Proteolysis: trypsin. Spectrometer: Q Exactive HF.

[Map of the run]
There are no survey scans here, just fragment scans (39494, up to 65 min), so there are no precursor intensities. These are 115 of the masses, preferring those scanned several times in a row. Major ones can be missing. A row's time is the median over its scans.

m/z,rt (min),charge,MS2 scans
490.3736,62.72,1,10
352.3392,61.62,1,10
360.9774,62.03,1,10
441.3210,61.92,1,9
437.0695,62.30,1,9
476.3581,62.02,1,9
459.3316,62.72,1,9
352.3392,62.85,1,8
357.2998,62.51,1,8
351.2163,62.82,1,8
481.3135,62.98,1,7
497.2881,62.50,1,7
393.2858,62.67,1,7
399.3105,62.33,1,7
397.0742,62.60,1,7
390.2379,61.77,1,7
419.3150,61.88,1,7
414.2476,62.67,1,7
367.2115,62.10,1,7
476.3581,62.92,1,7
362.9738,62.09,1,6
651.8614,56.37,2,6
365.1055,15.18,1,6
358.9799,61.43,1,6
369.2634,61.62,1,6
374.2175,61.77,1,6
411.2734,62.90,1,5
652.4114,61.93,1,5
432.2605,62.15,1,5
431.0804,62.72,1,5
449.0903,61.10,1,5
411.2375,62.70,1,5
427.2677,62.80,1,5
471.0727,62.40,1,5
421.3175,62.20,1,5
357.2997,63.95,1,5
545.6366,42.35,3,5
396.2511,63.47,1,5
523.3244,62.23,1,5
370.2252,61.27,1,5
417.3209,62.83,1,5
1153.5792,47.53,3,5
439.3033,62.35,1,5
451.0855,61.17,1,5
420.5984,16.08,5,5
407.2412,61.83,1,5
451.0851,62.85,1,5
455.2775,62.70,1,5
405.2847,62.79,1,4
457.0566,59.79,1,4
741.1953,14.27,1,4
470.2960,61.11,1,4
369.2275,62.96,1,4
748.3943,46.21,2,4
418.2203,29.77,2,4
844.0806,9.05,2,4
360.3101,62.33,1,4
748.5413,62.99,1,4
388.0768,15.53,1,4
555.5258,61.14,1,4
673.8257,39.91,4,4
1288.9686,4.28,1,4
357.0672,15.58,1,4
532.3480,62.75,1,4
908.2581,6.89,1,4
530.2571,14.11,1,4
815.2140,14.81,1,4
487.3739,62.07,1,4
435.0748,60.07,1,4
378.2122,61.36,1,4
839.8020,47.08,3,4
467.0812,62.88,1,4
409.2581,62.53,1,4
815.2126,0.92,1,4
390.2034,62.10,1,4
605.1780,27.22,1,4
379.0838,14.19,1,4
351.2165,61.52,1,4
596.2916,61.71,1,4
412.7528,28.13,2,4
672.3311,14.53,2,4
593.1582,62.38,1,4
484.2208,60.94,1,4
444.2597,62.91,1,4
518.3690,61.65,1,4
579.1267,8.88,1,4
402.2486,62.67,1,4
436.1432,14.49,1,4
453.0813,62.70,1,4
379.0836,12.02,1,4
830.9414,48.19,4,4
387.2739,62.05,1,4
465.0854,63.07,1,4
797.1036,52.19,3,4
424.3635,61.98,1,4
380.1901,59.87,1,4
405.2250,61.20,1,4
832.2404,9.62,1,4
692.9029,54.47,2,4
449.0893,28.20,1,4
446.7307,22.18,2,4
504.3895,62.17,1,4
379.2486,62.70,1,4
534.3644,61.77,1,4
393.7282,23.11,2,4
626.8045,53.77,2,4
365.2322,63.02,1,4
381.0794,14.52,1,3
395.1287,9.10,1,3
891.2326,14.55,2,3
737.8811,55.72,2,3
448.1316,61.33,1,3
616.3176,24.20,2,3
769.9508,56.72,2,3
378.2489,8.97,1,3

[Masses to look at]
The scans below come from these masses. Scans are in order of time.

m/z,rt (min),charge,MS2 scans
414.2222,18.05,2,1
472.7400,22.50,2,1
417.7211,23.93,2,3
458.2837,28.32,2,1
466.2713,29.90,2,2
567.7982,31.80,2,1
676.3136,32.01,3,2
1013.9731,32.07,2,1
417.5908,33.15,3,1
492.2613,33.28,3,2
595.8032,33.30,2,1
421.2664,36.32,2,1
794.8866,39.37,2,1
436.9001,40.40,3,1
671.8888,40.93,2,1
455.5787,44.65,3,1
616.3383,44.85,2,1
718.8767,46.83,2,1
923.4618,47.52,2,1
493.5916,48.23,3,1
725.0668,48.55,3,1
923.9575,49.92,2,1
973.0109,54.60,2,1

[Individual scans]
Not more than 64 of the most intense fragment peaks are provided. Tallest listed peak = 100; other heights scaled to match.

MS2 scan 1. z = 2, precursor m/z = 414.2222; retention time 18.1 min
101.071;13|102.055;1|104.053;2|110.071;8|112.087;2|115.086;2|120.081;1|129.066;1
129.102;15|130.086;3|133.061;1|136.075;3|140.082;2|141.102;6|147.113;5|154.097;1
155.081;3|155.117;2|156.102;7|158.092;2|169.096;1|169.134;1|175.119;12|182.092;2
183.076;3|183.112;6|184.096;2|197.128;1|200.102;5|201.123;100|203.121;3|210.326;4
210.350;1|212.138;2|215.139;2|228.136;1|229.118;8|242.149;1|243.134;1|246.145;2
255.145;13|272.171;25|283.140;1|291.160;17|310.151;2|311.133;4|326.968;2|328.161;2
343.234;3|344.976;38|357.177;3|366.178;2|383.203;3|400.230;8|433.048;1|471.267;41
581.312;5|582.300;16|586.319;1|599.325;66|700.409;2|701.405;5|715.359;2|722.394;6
Sequences that fit:
- DIQAQPR: 0.99
Peak labels:
201.123 → a2+
599.325 → y5+
471.267 → y4+
272.171 → y2+
582.300 → y5-NH3+
101.071 → imm Q
255.145 → y2-NH3+
175.119 → y1+
229.118 → b2+
400.230 → y3+
200.102 → int. QA
357.177 → b3+
383.203 → y3-NH3+
328.161 → int. QAQ
158.092 → y1-NH3+
112.087 → imm R-NH3
242.149 → int. IQ

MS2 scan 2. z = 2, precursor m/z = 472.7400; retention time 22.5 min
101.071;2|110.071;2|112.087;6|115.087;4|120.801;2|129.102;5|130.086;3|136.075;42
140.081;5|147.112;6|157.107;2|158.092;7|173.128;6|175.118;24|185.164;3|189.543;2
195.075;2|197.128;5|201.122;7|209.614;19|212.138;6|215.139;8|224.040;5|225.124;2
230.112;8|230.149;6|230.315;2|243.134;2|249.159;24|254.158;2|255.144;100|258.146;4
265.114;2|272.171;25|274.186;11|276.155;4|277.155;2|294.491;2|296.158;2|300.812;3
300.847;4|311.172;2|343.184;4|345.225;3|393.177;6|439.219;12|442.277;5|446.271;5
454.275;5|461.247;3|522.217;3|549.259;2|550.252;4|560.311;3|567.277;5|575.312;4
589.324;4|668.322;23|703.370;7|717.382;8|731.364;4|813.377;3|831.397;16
Sequences that fit:
- LYTQYEK: 0.99
Peak labels:
136.075 → imm Y
249.159 → a2+
668.322 → y5+
831.397 → y6+
439.219 → y3+
147.112 → y1+
393.177 → int. YTQ
129.102 → y1-H2O+
567.277 → y4+
258.146 → y2-H2O+
276.155 → y2+
550.252 → y4-NH3+
130.086 → y1-NH3+
813.377 → y6-H2O+
522.217 → int. TQYE
277.155 → b2+
549.259 → y4-H2O+
101.071 → imm Q

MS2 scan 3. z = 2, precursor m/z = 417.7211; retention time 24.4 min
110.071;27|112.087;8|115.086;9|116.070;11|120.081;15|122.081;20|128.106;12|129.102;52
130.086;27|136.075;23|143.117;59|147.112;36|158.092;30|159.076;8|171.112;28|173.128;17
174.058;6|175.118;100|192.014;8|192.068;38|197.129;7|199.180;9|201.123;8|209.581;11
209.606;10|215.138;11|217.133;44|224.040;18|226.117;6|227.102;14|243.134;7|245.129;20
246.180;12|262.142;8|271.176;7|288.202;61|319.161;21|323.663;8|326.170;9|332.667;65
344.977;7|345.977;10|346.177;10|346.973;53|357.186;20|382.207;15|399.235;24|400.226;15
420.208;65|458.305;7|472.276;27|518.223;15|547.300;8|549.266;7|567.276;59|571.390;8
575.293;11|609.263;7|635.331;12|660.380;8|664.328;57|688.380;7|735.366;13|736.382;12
Sequences that fit:
- VAPFTGDK: 0.99
Peak labels:
332.667 → y6++
420.208 → y4+
567.276 → y5+
143.117 → a2+
664.328 → y6+
129.102 → y1-H2O+
147.112 → y1+
171.112 → b2+
130.086 → y1-NH3+
319.161 → y3+
120.081 → imm F
518.223 → int. PFTGD
735.366 → y7+
346.177 → int. PFT
262.142 → y2+
323.663 → y6-H2O++
549.266 → y5-H2O+

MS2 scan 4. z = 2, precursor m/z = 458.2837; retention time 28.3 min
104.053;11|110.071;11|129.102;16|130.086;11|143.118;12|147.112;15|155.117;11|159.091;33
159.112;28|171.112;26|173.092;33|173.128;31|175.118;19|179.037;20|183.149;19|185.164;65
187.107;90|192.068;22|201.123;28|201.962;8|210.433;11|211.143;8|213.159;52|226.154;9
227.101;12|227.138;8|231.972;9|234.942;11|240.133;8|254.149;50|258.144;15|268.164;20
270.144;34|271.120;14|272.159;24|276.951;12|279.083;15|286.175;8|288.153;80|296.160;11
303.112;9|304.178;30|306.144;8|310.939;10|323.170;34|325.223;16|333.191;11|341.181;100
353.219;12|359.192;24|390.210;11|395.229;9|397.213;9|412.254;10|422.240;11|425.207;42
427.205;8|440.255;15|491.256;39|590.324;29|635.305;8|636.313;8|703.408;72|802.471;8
Sequences that fit:
- IVLVTGASR: 0.99
Peak labels:
703.408 → y7+
185.164 → a2+
213.159 → b2+
491.256 → y5+
590.324 → y6+
175.118 → y1+
258.144 → int. VTG
390.210 → y4+
333.191 → y3+
240.133 → int. VTG-H2O
802.471 → y8+

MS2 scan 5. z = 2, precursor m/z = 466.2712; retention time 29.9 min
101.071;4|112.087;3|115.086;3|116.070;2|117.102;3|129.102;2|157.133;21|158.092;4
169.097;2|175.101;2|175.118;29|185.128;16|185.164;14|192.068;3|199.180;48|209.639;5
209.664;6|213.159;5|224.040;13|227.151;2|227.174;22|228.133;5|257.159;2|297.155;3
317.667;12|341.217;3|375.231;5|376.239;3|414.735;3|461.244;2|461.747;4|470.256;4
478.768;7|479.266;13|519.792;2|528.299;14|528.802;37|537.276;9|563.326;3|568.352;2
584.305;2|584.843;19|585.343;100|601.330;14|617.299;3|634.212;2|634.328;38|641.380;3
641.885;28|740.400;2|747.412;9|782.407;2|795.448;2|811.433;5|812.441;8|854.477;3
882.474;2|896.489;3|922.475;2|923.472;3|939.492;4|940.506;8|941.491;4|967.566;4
Sequences that fit:
- AILPAQYR: 0.95
Peak labels:
634.328 → y5+
175.118 → y1+
157.133 → a2+
185.128 → b2+
317.667 → y5++
537.276 → y4+
747.412 → y6+
158.092 → y1-NH3+
101.071 → imm Q
112.087 → imm R-NH3
297.155 → int. PAQ
617.299 → y5-NH3+
740.400 → b7-NH3+

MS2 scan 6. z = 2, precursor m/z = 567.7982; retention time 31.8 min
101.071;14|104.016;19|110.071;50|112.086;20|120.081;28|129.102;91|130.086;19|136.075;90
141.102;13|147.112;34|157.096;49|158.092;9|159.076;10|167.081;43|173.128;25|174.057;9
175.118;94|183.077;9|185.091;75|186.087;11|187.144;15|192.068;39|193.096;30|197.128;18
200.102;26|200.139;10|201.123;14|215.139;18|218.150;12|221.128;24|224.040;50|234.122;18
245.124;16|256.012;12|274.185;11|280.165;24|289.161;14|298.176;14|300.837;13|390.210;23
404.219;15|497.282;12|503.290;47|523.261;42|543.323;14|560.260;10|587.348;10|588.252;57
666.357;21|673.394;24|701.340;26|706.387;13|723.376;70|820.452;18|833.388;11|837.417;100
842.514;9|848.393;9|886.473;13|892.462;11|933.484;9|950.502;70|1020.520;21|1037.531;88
Sequences that fit:
- PSLNGYITNR: 0.99
Peak labels:
837.417 → y7+
175.118 → y1+
136.075 → imm Y
1037.531 → y9+
185.091 → b2+
950.502 → y8+
723.376 → y6+
157.096 → a2+
503.290 → y4+
167.081 → b2-H2O+
173.128 → int. SL-CO
280.165 → b3-H2O+
390.210 → y3+
666.357 → y5+
112.086 → imm R-NH3
197.128 → int. IT-H2O
215.139 → int. IT
187.144 → int. IT-CO
298.176 → b3+
289.161 → y2+
201.123 → int. SL
158.092 → y1-NH3+
933.484 → y8-NH3+

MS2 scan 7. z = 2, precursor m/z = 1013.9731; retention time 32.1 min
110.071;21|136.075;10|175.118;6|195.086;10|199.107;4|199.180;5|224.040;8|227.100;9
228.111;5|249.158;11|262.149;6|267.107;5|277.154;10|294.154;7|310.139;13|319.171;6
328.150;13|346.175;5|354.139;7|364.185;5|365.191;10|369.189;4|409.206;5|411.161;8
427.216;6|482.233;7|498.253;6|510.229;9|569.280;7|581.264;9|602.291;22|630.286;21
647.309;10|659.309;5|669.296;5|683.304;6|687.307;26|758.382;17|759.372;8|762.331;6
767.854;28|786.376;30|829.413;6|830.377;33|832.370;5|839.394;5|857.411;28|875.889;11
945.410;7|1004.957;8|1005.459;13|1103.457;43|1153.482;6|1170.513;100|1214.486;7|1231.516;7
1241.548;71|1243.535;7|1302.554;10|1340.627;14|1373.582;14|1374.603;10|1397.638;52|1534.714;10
Sequences that fit:
- YLSEHGVAPQDFNSYGSR: 0.90
Peak labels:
1170.513 → y10+
1241.548 → y11+
1397.638 → y13+
830.377 → y7+
786.376 → b7+
857.411 → b8+
767.854 → y14++
687.307 → b6+
602.291 → a5+
630.286 → b5+
110.071 → imm H
758.382 → a7+
1340.627 → y12+
1005.459 → parent-H2O++ isotope
875.889 → y16++
249.158 → a2+
365.191 → int. HGVA
277.154 → b2+
195.086 → int. HG
136.075 → imm Y
1004.957 → parent-H2O++
411.161 → int. SEHG
294.154 → int. HGV
354.139 → int. SEH
482.233 → y4+
945.410 → y8+
175.118 → y1+
683.304 → y6+
262.149 → y2+
1153.482 → y10-NH3+
319.171 → y3+
829.413 → a8+
832.370 → y15++
267.107 → int. EH
346.175 → b3-H2O+
659.309 → a6+
839.394 → b8-H2O+
364.185 → b3+
669.296 → b6-H2O+
Looks chimeric with: LLPETVAAQPEDDAQGESR (2+), giving y6+ 647.309, y7+ 762.331, y10+ 1103.457, y11+ 1231.516, y12+ 1302.554, y13+ 1373.582

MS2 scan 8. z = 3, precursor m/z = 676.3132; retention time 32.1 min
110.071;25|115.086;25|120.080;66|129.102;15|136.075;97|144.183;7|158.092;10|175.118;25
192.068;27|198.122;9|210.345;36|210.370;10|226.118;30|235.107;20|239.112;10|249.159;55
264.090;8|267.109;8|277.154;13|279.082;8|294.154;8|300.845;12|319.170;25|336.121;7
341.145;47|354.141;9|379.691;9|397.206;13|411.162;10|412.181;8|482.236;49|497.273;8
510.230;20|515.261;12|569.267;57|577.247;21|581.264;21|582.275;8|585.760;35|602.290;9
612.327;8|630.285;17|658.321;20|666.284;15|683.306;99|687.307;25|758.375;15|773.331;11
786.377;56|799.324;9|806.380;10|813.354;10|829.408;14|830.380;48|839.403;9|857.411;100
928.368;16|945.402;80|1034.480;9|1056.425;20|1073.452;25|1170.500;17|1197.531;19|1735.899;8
Same neutral mass as scan 7, in a different charge state and at about the same time. Shared peaks include scan 7's b8+, y1+, y3+, y4+, y6+, y7+, y8+ and y10+.
Sequences that fit:
- YLSEHGVAPQDFNSYGSR: 0.99
Peak labels:
857.411 → b8+
683.306 → y6+
136.075 → imm Y
945.402 → y8+
120.080 → imm F
569.267 → y5+
786.377 → b7+
249.159 → a2+
482.236 → y4+
830.380 → y7+
341.145 → int. PQD
585.760 → y10++
226.118 → int. PQ
319.170 → y3+
110.071 → imm H
175.118 → y1+
687.307 → b6+
1073.452 → y9+
577.247 → y10-NH3++
1056.425 → y9-NH3+
1197.531 → b11+
1170.500 → y10+
630.285 → b5+
928.368 → y8-NH3+
666.284 → y6-NH3+
758.375 → a7+
277.154 → b2+
239.112 → int. EH-CO
813.354 → y7-NH3+
158.092 → y1-NH3+
411.162 → int. SEHG
602.290 → a5+
839.403 → b8-H2O+
198.122 → int. PQ-CO
354.141 → int. SEH
294.154 → int. HGV
267.109 → int. EH
412.181 → int. APQD

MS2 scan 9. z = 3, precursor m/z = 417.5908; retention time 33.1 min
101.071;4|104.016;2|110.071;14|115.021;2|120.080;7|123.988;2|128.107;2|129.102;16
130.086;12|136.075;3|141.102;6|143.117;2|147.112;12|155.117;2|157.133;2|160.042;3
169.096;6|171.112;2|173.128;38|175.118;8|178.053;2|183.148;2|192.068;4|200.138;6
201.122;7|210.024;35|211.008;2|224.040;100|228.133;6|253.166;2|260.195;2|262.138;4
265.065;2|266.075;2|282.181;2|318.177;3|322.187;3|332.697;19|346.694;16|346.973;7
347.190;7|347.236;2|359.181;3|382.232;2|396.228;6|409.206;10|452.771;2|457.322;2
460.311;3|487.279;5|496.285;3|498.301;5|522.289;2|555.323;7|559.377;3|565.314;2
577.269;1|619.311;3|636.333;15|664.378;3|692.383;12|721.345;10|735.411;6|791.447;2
Sequences that fit:
- IRLDGHVLSIK: 0.99
Peak labels:
346.694 → b6++
129.102 → y1-H2O+
110.071 → imm H
692.383 → b6+
130.086 → y1-NH3+
147.112 → y1+
555.323 → b5+
396.228 → b7++
498.301 → b4+
487.279 → b9-H2O++
460.311 → y4+
559.377 → y5+
496.285 → b9++
260.195 → y2+
253.166 → b2-NH3+
452.771 → b8++
791.447 → b7+

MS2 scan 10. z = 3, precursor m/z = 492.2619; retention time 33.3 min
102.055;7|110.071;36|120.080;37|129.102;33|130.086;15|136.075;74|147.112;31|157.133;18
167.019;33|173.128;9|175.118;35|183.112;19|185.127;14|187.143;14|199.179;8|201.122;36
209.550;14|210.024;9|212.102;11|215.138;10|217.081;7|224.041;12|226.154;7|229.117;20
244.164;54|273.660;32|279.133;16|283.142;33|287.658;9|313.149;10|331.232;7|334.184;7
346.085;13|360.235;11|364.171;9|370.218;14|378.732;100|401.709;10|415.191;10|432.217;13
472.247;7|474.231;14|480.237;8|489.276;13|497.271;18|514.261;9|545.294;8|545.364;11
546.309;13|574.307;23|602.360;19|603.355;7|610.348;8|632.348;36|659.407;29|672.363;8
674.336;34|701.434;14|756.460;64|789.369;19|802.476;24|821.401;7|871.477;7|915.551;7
Sequences that fit:
- LTDDDLTVIEGKR: 0.90
Peak labels:
175.118 → y1+
802.476 → y7+
602.360 → y5+
701.434 → y6+
187.143 → a2+
489.276 → y4+
360.235 → y3+
215.138 → b2+
472.247 → y4-NH3+
102.055 → imm E
915.551 → y8+
Looks chimeric with: LDPNTLAIK (2+), giving y1+ 147.112, b2+ 229.117, y3+ 331.232, y5+ 545.364, y6+ 659.407, y7+ 756.460

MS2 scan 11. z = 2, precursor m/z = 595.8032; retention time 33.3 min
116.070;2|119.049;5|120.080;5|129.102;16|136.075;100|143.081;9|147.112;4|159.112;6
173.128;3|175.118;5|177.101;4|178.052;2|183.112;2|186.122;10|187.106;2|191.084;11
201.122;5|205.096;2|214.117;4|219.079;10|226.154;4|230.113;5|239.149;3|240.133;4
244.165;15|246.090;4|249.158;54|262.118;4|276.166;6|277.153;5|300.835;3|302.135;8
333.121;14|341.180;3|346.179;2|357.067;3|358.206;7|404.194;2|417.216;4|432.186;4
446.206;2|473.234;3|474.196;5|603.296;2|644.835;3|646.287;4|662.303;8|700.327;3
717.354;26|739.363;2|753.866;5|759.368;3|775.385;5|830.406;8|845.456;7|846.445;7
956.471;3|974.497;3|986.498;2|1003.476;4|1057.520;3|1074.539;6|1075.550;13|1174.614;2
Sequences that fit:
- GFGVALNDAGNR: 0.90
Peak labels:
830.406 → y8+
120.080 → imm F
175.118 → y1+
262.118 → b3+
177.101 → a2+
417.216 → y4+
646.287 → y6+
759.368 → y7+
205.096 → b2+
346.179 → y3+
986.498 → y10+

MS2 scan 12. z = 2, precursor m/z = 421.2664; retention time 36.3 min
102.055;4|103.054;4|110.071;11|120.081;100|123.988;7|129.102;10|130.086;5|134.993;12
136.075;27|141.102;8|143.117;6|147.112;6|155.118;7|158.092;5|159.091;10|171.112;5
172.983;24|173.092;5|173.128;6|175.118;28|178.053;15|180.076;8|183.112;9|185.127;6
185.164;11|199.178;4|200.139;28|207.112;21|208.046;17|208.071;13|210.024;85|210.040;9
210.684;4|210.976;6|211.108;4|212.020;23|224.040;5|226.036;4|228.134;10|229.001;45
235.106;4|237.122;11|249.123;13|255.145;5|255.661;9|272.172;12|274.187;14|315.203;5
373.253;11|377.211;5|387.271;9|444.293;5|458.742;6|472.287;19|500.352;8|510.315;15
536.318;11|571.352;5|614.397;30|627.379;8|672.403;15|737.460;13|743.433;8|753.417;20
Sequences that fit:
- NLNILVR: 0.80
Peak labels:
614.397 → y5+
200.139 → a2+
175.118 → y1+
274.187 → y2+
228.134 → b2+
387.271 → y3+
500.352 → y4+
158.092 → y1-NH3+
211.108 → b2-NH3+

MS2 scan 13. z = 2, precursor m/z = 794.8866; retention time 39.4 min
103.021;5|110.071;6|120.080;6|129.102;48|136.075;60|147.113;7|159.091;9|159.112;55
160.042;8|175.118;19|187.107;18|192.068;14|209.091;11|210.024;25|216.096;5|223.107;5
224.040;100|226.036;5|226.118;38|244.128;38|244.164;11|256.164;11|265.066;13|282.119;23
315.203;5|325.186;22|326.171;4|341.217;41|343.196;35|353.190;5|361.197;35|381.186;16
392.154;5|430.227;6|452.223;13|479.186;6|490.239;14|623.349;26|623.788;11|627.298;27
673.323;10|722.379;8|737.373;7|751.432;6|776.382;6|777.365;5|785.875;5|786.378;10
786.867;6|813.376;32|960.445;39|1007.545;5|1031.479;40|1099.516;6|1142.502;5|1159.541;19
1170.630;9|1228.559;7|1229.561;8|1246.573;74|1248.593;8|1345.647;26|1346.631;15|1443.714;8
Sequences that fit:
- DKVSQAFWHEWR: 0.99
Peak labels:
1246.573 → y9+
159.112 → int. VS-CO
1031.479 → y7+
960.445 → y6+
226.118 → b2-H2O+
244.128 → b2+
361.197 → y2+
343.196 → b3+
813.376 → y5+
627.298 → y4+
1345.647 → y10+
325.186 → b3-H2O+
175.118 → y1+
1159.541 → y8+
187.107 → int. VS
490.239 → y3+
623.788 → y9++
673.323 → y10++
786.378 → parent-NH3++
159.091 → imm W
1229.561 → b10+ isotope
737.373 → y11++
1228.559 → b10+
430.227 → b4+
110.071 → imm H
120.080 → imm F
315.203 → a3+
785.875 → parent-H2O++
1142.502 → y8-NH3+
216.096 → int. SQ
326.171 → b3-NH3+

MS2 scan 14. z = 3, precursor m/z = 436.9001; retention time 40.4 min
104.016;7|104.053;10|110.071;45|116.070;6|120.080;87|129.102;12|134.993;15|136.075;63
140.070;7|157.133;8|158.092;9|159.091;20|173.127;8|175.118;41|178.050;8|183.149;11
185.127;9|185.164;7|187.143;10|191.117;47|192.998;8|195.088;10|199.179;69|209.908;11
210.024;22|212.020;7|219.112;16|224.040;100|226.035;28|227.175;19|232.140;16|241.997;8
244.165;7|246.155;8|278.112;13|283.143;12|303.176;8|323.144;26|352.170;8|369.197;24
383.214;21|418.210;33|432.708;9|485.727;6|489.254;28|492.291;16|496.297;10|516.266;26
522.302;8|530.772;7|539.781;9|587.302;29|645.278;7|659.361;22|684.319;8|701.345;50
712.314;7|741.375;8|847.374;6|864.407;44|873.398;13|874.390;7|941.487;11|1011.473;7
Sequences that fit:
- IIAFYNAFHGR: 0.99
Peak labels:
120.080 → imm F
199.179 → a2+
136.075 → imm Y
701.345 → y6+
191.117 → int. AF-CO
110.071 → imm H
864.407 → y7+
175.118 → y1+
587.302 → y5+
516.266 → y4+
369.197 → y3+
227.175 → b2+
232.140 → y2+
219.112 → int. AF
278.112 → int. YN
158.092 → y1-NH3+
432.708 → y7++
185.127 → int. IA
352.170 → y3-NH3+
157.133 → int. IA-CO
684.319 → y6-NH3+
1011.473 → y8+
847.374 → y7-NH3+
Looks chimeric with: GHQHANLDPLGLWQR (4+), giving b2+ 195.088, y2+ 303.176, b3+ 323.144, y3+ 489.254, b6+ 645.278, y5+ 659.361, b8+ 873.398

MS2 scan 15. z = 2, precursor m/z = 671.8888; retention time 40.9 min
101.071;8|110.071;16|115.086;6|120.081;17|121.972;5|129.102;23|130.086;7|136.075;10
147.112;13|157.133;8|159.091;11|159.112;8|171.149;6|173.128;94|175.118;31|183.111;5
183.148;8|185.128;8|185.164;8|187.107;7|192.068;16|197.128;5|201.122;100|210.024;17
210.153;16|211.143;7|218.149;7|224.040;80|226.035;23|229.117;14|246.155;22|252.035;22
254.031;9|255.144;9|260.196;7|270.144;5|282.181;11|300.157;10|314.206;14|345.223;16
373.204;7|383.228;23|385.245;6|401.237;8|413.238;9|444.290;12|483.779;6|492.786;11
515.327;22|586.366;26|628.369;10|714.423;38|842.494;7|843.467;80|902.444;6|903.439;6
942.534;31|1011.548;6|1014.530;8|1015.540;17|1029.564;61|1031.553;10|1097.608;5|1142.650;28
Sequences that fit:
- SILSVEQAAVVAR: 0.99
Peak labels:
201.122 → b2+
173.128 → a2+
843.467 → y8+
1029.564 → y10+
714.423 → y7+
942.534 → y9+
175.118 → y1+
1142.650 → y11+
586.366 → y6+
383.228 → b4-H2O+
246.155 → y2+
515.327 → y5+
345.223 → y3+
314.206 → b3+
229.117 → int. VE
444.290 → y4+
628.369 → y12++
101.071 → imm Q
401.237 → b4+
159.112 → int. SV-CO
187.107 → int. SV
1011.548 → y10-H2O+
1097.608 → b11+
183.111 → b2-H2O+

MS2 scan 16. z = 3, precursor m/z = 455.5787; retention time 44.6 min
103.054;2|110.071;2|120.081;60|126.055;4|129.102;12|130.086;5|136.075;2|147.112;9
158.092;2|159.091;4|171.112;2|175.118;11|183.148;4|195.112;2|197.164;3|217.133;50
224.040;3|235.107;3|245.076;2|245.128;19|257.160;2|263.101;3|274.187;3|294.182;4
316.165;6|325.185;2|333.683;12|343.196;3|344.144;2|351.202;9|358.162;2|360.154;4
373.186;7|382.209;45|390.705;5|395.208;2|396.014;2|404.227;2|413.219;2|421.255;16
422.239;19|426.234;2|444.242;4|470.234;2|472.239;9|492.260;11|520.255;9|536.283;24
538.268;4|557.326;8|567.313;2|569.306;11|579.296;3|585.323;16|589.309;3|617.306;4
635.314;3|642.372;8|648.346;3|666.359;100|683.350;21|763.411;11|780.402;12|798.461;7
Sequences that fit:
- KVDEIPFDFVR: 0.50
- KVDELPFDFVR: 0.50
Leucine and isoleucine cannot be told apart here.
Peak labels under the best match:
120.081 → imm F
536.283 → y4+
683.350 → y5+
585.323 → b5+
421.255 → y3+
780.402 → y6+
175.118 → y1+
472.239 → b4+
557.326 → a5+
390.705 → y6++
360.154 → int. PFD
444.242 → a4+
274.187 → y2+
343.196 → b3+
158.092 → y1-NH3+
257.160 → y2-NH3+
567.313 → b5-H2O+
358.162 → int. DEI
325.185 → b3-H2O+
344.144 → int. VDE
404.227 → y3-NH3+
Looks chimeric with: FPPFAGFK (2+), giving y1+ 147.112, b2+ 245.128, y2+ 294.182, y3+ 351.202, y4+ 422.239, y5+ 569.306, b6+ 617.306, y6+ 666.359, y7+ 763.411

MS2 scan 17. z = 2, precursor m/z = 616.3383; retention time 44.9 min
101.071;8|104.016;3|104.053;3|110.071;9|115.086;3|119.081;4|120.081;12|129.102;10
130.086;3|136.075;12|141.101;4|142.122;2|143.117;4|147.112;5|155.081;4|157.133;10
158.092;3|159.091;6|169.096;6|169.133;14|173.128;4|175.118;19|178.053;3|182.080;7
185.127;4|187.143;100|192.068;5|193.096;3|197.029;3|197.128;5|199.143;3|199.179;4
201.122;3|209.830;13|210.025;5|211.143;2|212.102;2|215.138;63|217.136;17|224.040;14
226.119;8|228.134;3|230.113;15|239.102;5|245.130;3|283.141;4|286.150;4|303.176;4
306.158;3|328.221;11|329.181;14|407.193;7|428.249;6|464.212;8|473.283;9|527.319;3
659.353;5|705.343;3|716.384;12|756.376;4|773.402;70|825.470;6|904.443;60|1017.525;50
Sequences that fit: no peptide assigned

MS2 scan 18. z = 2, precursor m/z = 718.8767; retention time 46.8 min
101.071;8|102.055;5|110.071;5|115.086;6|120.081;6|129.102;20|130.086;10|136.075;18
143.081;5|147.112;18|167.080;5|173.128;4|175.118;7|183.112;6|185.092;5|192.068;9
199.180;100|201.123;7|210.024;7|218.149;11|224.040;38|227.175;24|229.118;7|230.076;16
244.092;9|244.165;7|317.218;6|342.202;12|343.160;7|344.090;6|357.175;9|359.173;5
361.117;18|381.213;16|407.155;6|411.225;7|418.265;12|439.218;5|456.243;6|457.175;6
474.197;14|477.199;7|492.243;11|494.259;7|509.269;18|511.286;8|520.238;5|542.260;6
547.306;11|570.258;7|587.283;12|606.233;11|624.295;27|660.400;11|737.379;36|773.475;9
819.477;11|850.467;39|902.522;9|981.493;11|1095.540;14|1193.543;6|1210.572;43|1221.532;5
Sequences that fit:
- LIDNMLLDQYAK: 0.99
Peak labels:
199.180 → a2+
1210.572 → y10+
850.467 → y7+
737.379 → y6+
624.295 → y5+
227.175 → b2+
129.102 → y1-H2O+
136.075 → imm Y
509.269 → y4+
147.112 → y1+
361.117 → int. DNM
230.076 → int. DN
381.213 → y3+
1095.540 → y9+
474.197 → int. IDNM
342.202 → b3+
587.283 → b5+
218.149 → y2+
492.243 → y4-NH3+
981.493 → y8+
130.086 → y1-NH3+
244.092 → int. DQ
357.175 → int. LDQ
101.071 → imm Q
201.123 → y2-NH3+
343.160 → int. IDN
229.118 → int. ID
570.258 → b5-NH3+
456.243 → b4+
1193.543 → y10-NH3+
407.155 → int. DQY
439.218 → b4-NH3+
359.173 → int. NML
520.238 → int. LDQY

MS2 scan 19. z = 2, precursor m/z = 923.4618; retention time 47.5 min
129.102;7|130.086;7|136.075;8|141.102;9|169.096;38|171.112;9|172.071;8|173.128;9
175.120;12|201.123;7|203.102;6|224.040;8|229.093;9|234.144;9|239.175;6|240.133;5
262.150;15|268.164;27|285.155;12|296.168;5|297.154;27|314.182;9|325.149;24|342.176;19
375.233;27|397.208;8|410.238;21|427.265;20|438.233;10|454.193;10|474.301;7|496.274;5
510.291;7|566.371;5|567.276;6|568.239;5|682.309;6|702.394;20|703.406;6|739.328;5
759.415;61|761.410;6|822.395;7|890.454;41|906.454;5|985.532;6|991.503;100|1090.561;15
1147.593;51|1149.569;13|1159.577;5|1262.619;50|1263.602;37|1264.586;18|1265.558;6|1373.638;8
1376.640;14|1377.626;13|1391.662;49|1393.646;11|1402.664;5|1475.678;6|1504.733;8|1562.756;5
Sequences that fit:
- LGNGLEDGVTMGPMVLSR: 0.99
Peak labels:
991.503 → y9+
759.415 → y7+
1147.593 → y11+
1262.619 → y12+
1391.662 → y13+
890.454 → y8+
375.233 → y3+
325.149 → b4-NH3+
702.394 → y6+
342.176 → b4+
1090.561 → y10+
262.150 → y2+
175.120 → y1+
285.155 → b3+
438.233 → b5-NH3+
229.093 → int. GNG
171.112 → b2+
314.182 → a4+
173.128 → int. VT-CO
1504.733 → y14+
1373.638 → y13-H2O+
172.071 → int. GN
474.301 → y4+
201.123 → int. VT
567.276 → b6-NH3+
739.328 → b8-NH3+

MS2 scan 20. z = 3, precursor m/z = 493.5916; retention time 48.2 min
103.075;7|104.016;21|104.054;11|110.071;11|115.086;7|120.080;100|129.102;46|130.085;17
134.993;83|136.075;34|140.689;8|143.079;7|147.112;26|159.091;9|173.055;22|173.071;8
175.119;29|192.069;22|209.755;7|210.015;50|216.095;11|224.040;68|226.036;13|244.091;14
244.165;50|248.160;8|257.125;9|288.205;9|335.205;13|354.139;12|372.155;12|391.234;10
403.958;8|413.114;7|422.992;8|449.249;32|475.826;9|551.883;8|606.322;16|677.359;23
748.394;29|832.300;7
Sequences that fit:
- DGAAGVFLAANTFPK: 0.99
Peak labels:
120.080 → imm F
244.165 → y2+
129.102 → y1-H2O+
748.394 → y7+
147.112 → y1+
677.359 → y6+
173.055 → b2+
130.085 → y1-NH3+
606.322 → y5+
244.091 → b3+
354.139 → b5-H2O+
216.095 → a3+
391.234 → y3+
257.125 → int. AAN

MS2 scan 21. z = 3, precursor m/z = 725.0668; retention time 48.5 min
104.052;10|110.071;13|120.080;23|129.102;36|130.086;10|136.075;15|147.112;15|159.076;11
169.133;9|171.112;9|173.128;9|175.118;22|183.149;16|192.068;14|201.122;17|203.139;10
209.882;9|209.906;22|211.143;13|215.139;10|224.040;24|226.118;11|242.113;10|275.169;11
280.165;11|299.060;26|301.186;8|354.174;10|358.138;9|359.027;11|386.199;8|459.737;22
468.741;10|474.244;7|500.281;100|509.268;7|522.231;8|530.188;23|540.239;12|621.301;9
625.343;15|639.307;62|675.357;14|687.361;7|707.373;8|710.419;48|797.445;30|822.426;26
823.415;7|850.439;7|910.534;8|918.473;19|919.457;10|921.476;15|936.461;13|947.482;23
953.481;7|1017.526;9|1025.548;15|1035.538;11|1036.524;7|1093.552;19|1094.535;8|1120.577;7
Sequences that fit:
- TEHTAVPLSVLDLSPIPQGAK: 0.99
Peak labels:
500.281 → y5+
639.307 → b6+
710.419 → y7+
129.102 → y1-H2O+
797.445 → y8+
459.737 → b9-H2O++
918.473 → b9-H2O+
201.122 → y2-NH3+
183.149 → int. PL-CO
1025.548 → y10+
147.112 → y1+
211.143 → int. PL
936.461 → b9+
110.071 → imm H
540.239 → b5+
275.169 → y3+
1035.538 → b10+
226.118 → int. PQ
468.741 → b9++
354.174 → int. PQGA
130.086 → y1-NH3+
621.301 → b6-H2O+
1017.526 → b10-H2O+
171.112 → int. AV
910.534 → y9+
386.199 → y4-NH3+
522.231 → b5-H2O+
509.268 → b10-H2O++

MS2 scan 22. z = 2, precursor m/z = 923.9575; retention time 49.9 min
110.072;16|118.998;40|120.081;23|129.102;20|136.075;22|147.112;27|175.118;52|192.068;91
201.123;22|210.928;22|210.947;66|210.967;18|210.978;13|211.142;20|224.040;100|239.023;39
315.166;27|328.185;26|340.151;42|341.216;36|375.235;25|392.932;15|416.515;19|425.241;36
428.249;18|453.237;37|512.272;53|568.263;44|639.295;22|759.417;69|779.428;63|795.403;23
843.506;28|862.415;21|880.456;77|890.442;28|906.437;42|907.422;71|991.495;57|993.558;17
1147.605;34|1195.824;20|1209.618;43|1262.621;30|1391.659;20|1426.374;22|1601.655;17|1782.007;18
Against scan 19, this peptide measures about 0.99 Da heavier. Shared peaks include scan 19's y1+, y3+, y7+, y8+, y9+, y11+, y12+ and y13+.
Sequences that fit:
- LGN[+0.9840]GLEDGVTMGPMVLSR: 0.90
Peak labels:
759.417 → y7+
991.495 → y9+
175.118 → y1+
568.263 → b6-NH3+
1147.605 → y11+
1262.621 → y12+
890.442 → y8+
375.235 → y3+
1391.659 → y13+

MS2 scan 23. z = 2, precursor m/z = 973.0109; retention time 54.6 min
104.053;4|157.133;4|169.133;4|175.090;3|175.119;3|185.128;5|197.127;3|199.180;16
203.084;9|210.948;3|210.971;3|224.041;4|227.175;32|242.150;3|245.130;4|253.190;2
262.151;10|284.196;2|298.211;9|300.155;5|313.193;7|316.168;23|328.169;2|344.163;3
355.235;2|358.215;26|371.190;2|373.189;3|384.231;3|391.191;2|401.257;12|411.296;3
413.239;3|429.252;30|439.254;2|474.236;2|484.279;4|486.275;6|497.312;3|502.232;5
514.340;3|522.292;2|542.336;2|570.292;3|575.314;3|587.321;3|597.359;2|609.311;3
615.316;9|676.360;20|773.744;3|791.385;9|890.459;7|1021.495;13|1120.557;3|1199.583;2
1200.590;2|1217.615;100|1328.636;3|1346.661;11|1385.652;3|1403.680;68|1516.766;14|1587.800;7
Sequences that fit:
- LLMAIGEPVMVDTALESR: 0.99
Peak labels:
1217.615 → y11+
1403.680 → y13+
227.175 → b2+
429.252 → b4+
358.215 → b3+
316.168 → int. LMA
676.360 → y6+
199.180 → a2+
1516.766 → y14+
1021.495 → y9+
401.257 → a4+
1346.661 → y12+
262.151 → y2+
791.385 → y7+
203.084 → int. MA
890.459 → y8+
1587.800 → y15+
300.155 → int. IGE
185.128 → int. AI
245.130 → int. LM
104.053 → imm M
169.133 → int. PV-CO
157.133 → int. AI-CO
175.119 → y1+
1120.557 → y10+
609.311 → y11++
1328.636 → y12-H2O+
373.189 → int. MAIG
197.127 → int. PV
175.090 → int. MA-CO
575.314 → y5+
242.150 → int. AIG
514.340 → a5+
391.191 → y3+
542.336 → b5+
328.169 → int. PVM
371.190 → int. AIGE
1200.590 → y11-NH3+

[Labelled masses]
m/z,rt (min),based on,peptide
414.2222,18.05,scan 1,DIQAQPR
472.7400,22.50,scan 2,LYTQYEK
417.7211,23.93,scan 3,VAPFTGDK
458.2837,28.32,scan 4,IVLVTGASR
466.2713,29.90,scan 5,AILPAQYR
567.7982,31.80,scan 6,PSLNGYITNR
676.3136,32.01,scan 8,YLSEHGVAPQDFNSYGSR
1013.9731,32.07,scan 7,YLSEHGVAPQDFNSYGSR
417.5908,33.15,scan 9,IRLDGHVLSIK
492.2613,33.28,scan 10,LTDDDLTVIEGKR
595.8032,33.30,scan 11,GFGVALNDAGNR
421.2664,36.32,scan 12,NLNILVR (uncertain)
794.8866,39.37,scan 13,DKVSQAFWHEWR
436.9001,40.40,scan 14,IIAFYNAFHGR
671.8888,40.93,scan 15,SILSVEQAAVVAR
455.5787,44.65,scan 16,KVDEIPFDFVR (I or L uncertain)
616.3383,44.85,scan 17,no label
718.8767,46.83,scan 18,LIDNMLLDQYAK
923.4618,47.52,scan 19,LGNGLEDGVTMGPMVLSR
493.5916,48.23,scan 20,DGAAGVFLAANTFPK
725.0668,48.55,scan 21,TEHTAVPLSVLDLSPIPQGAK
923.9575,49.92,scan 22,LGN[+0.9840]GLEDGVTMGPMVLSR
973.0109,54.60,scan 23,LLMAIGEPVMVDTALESR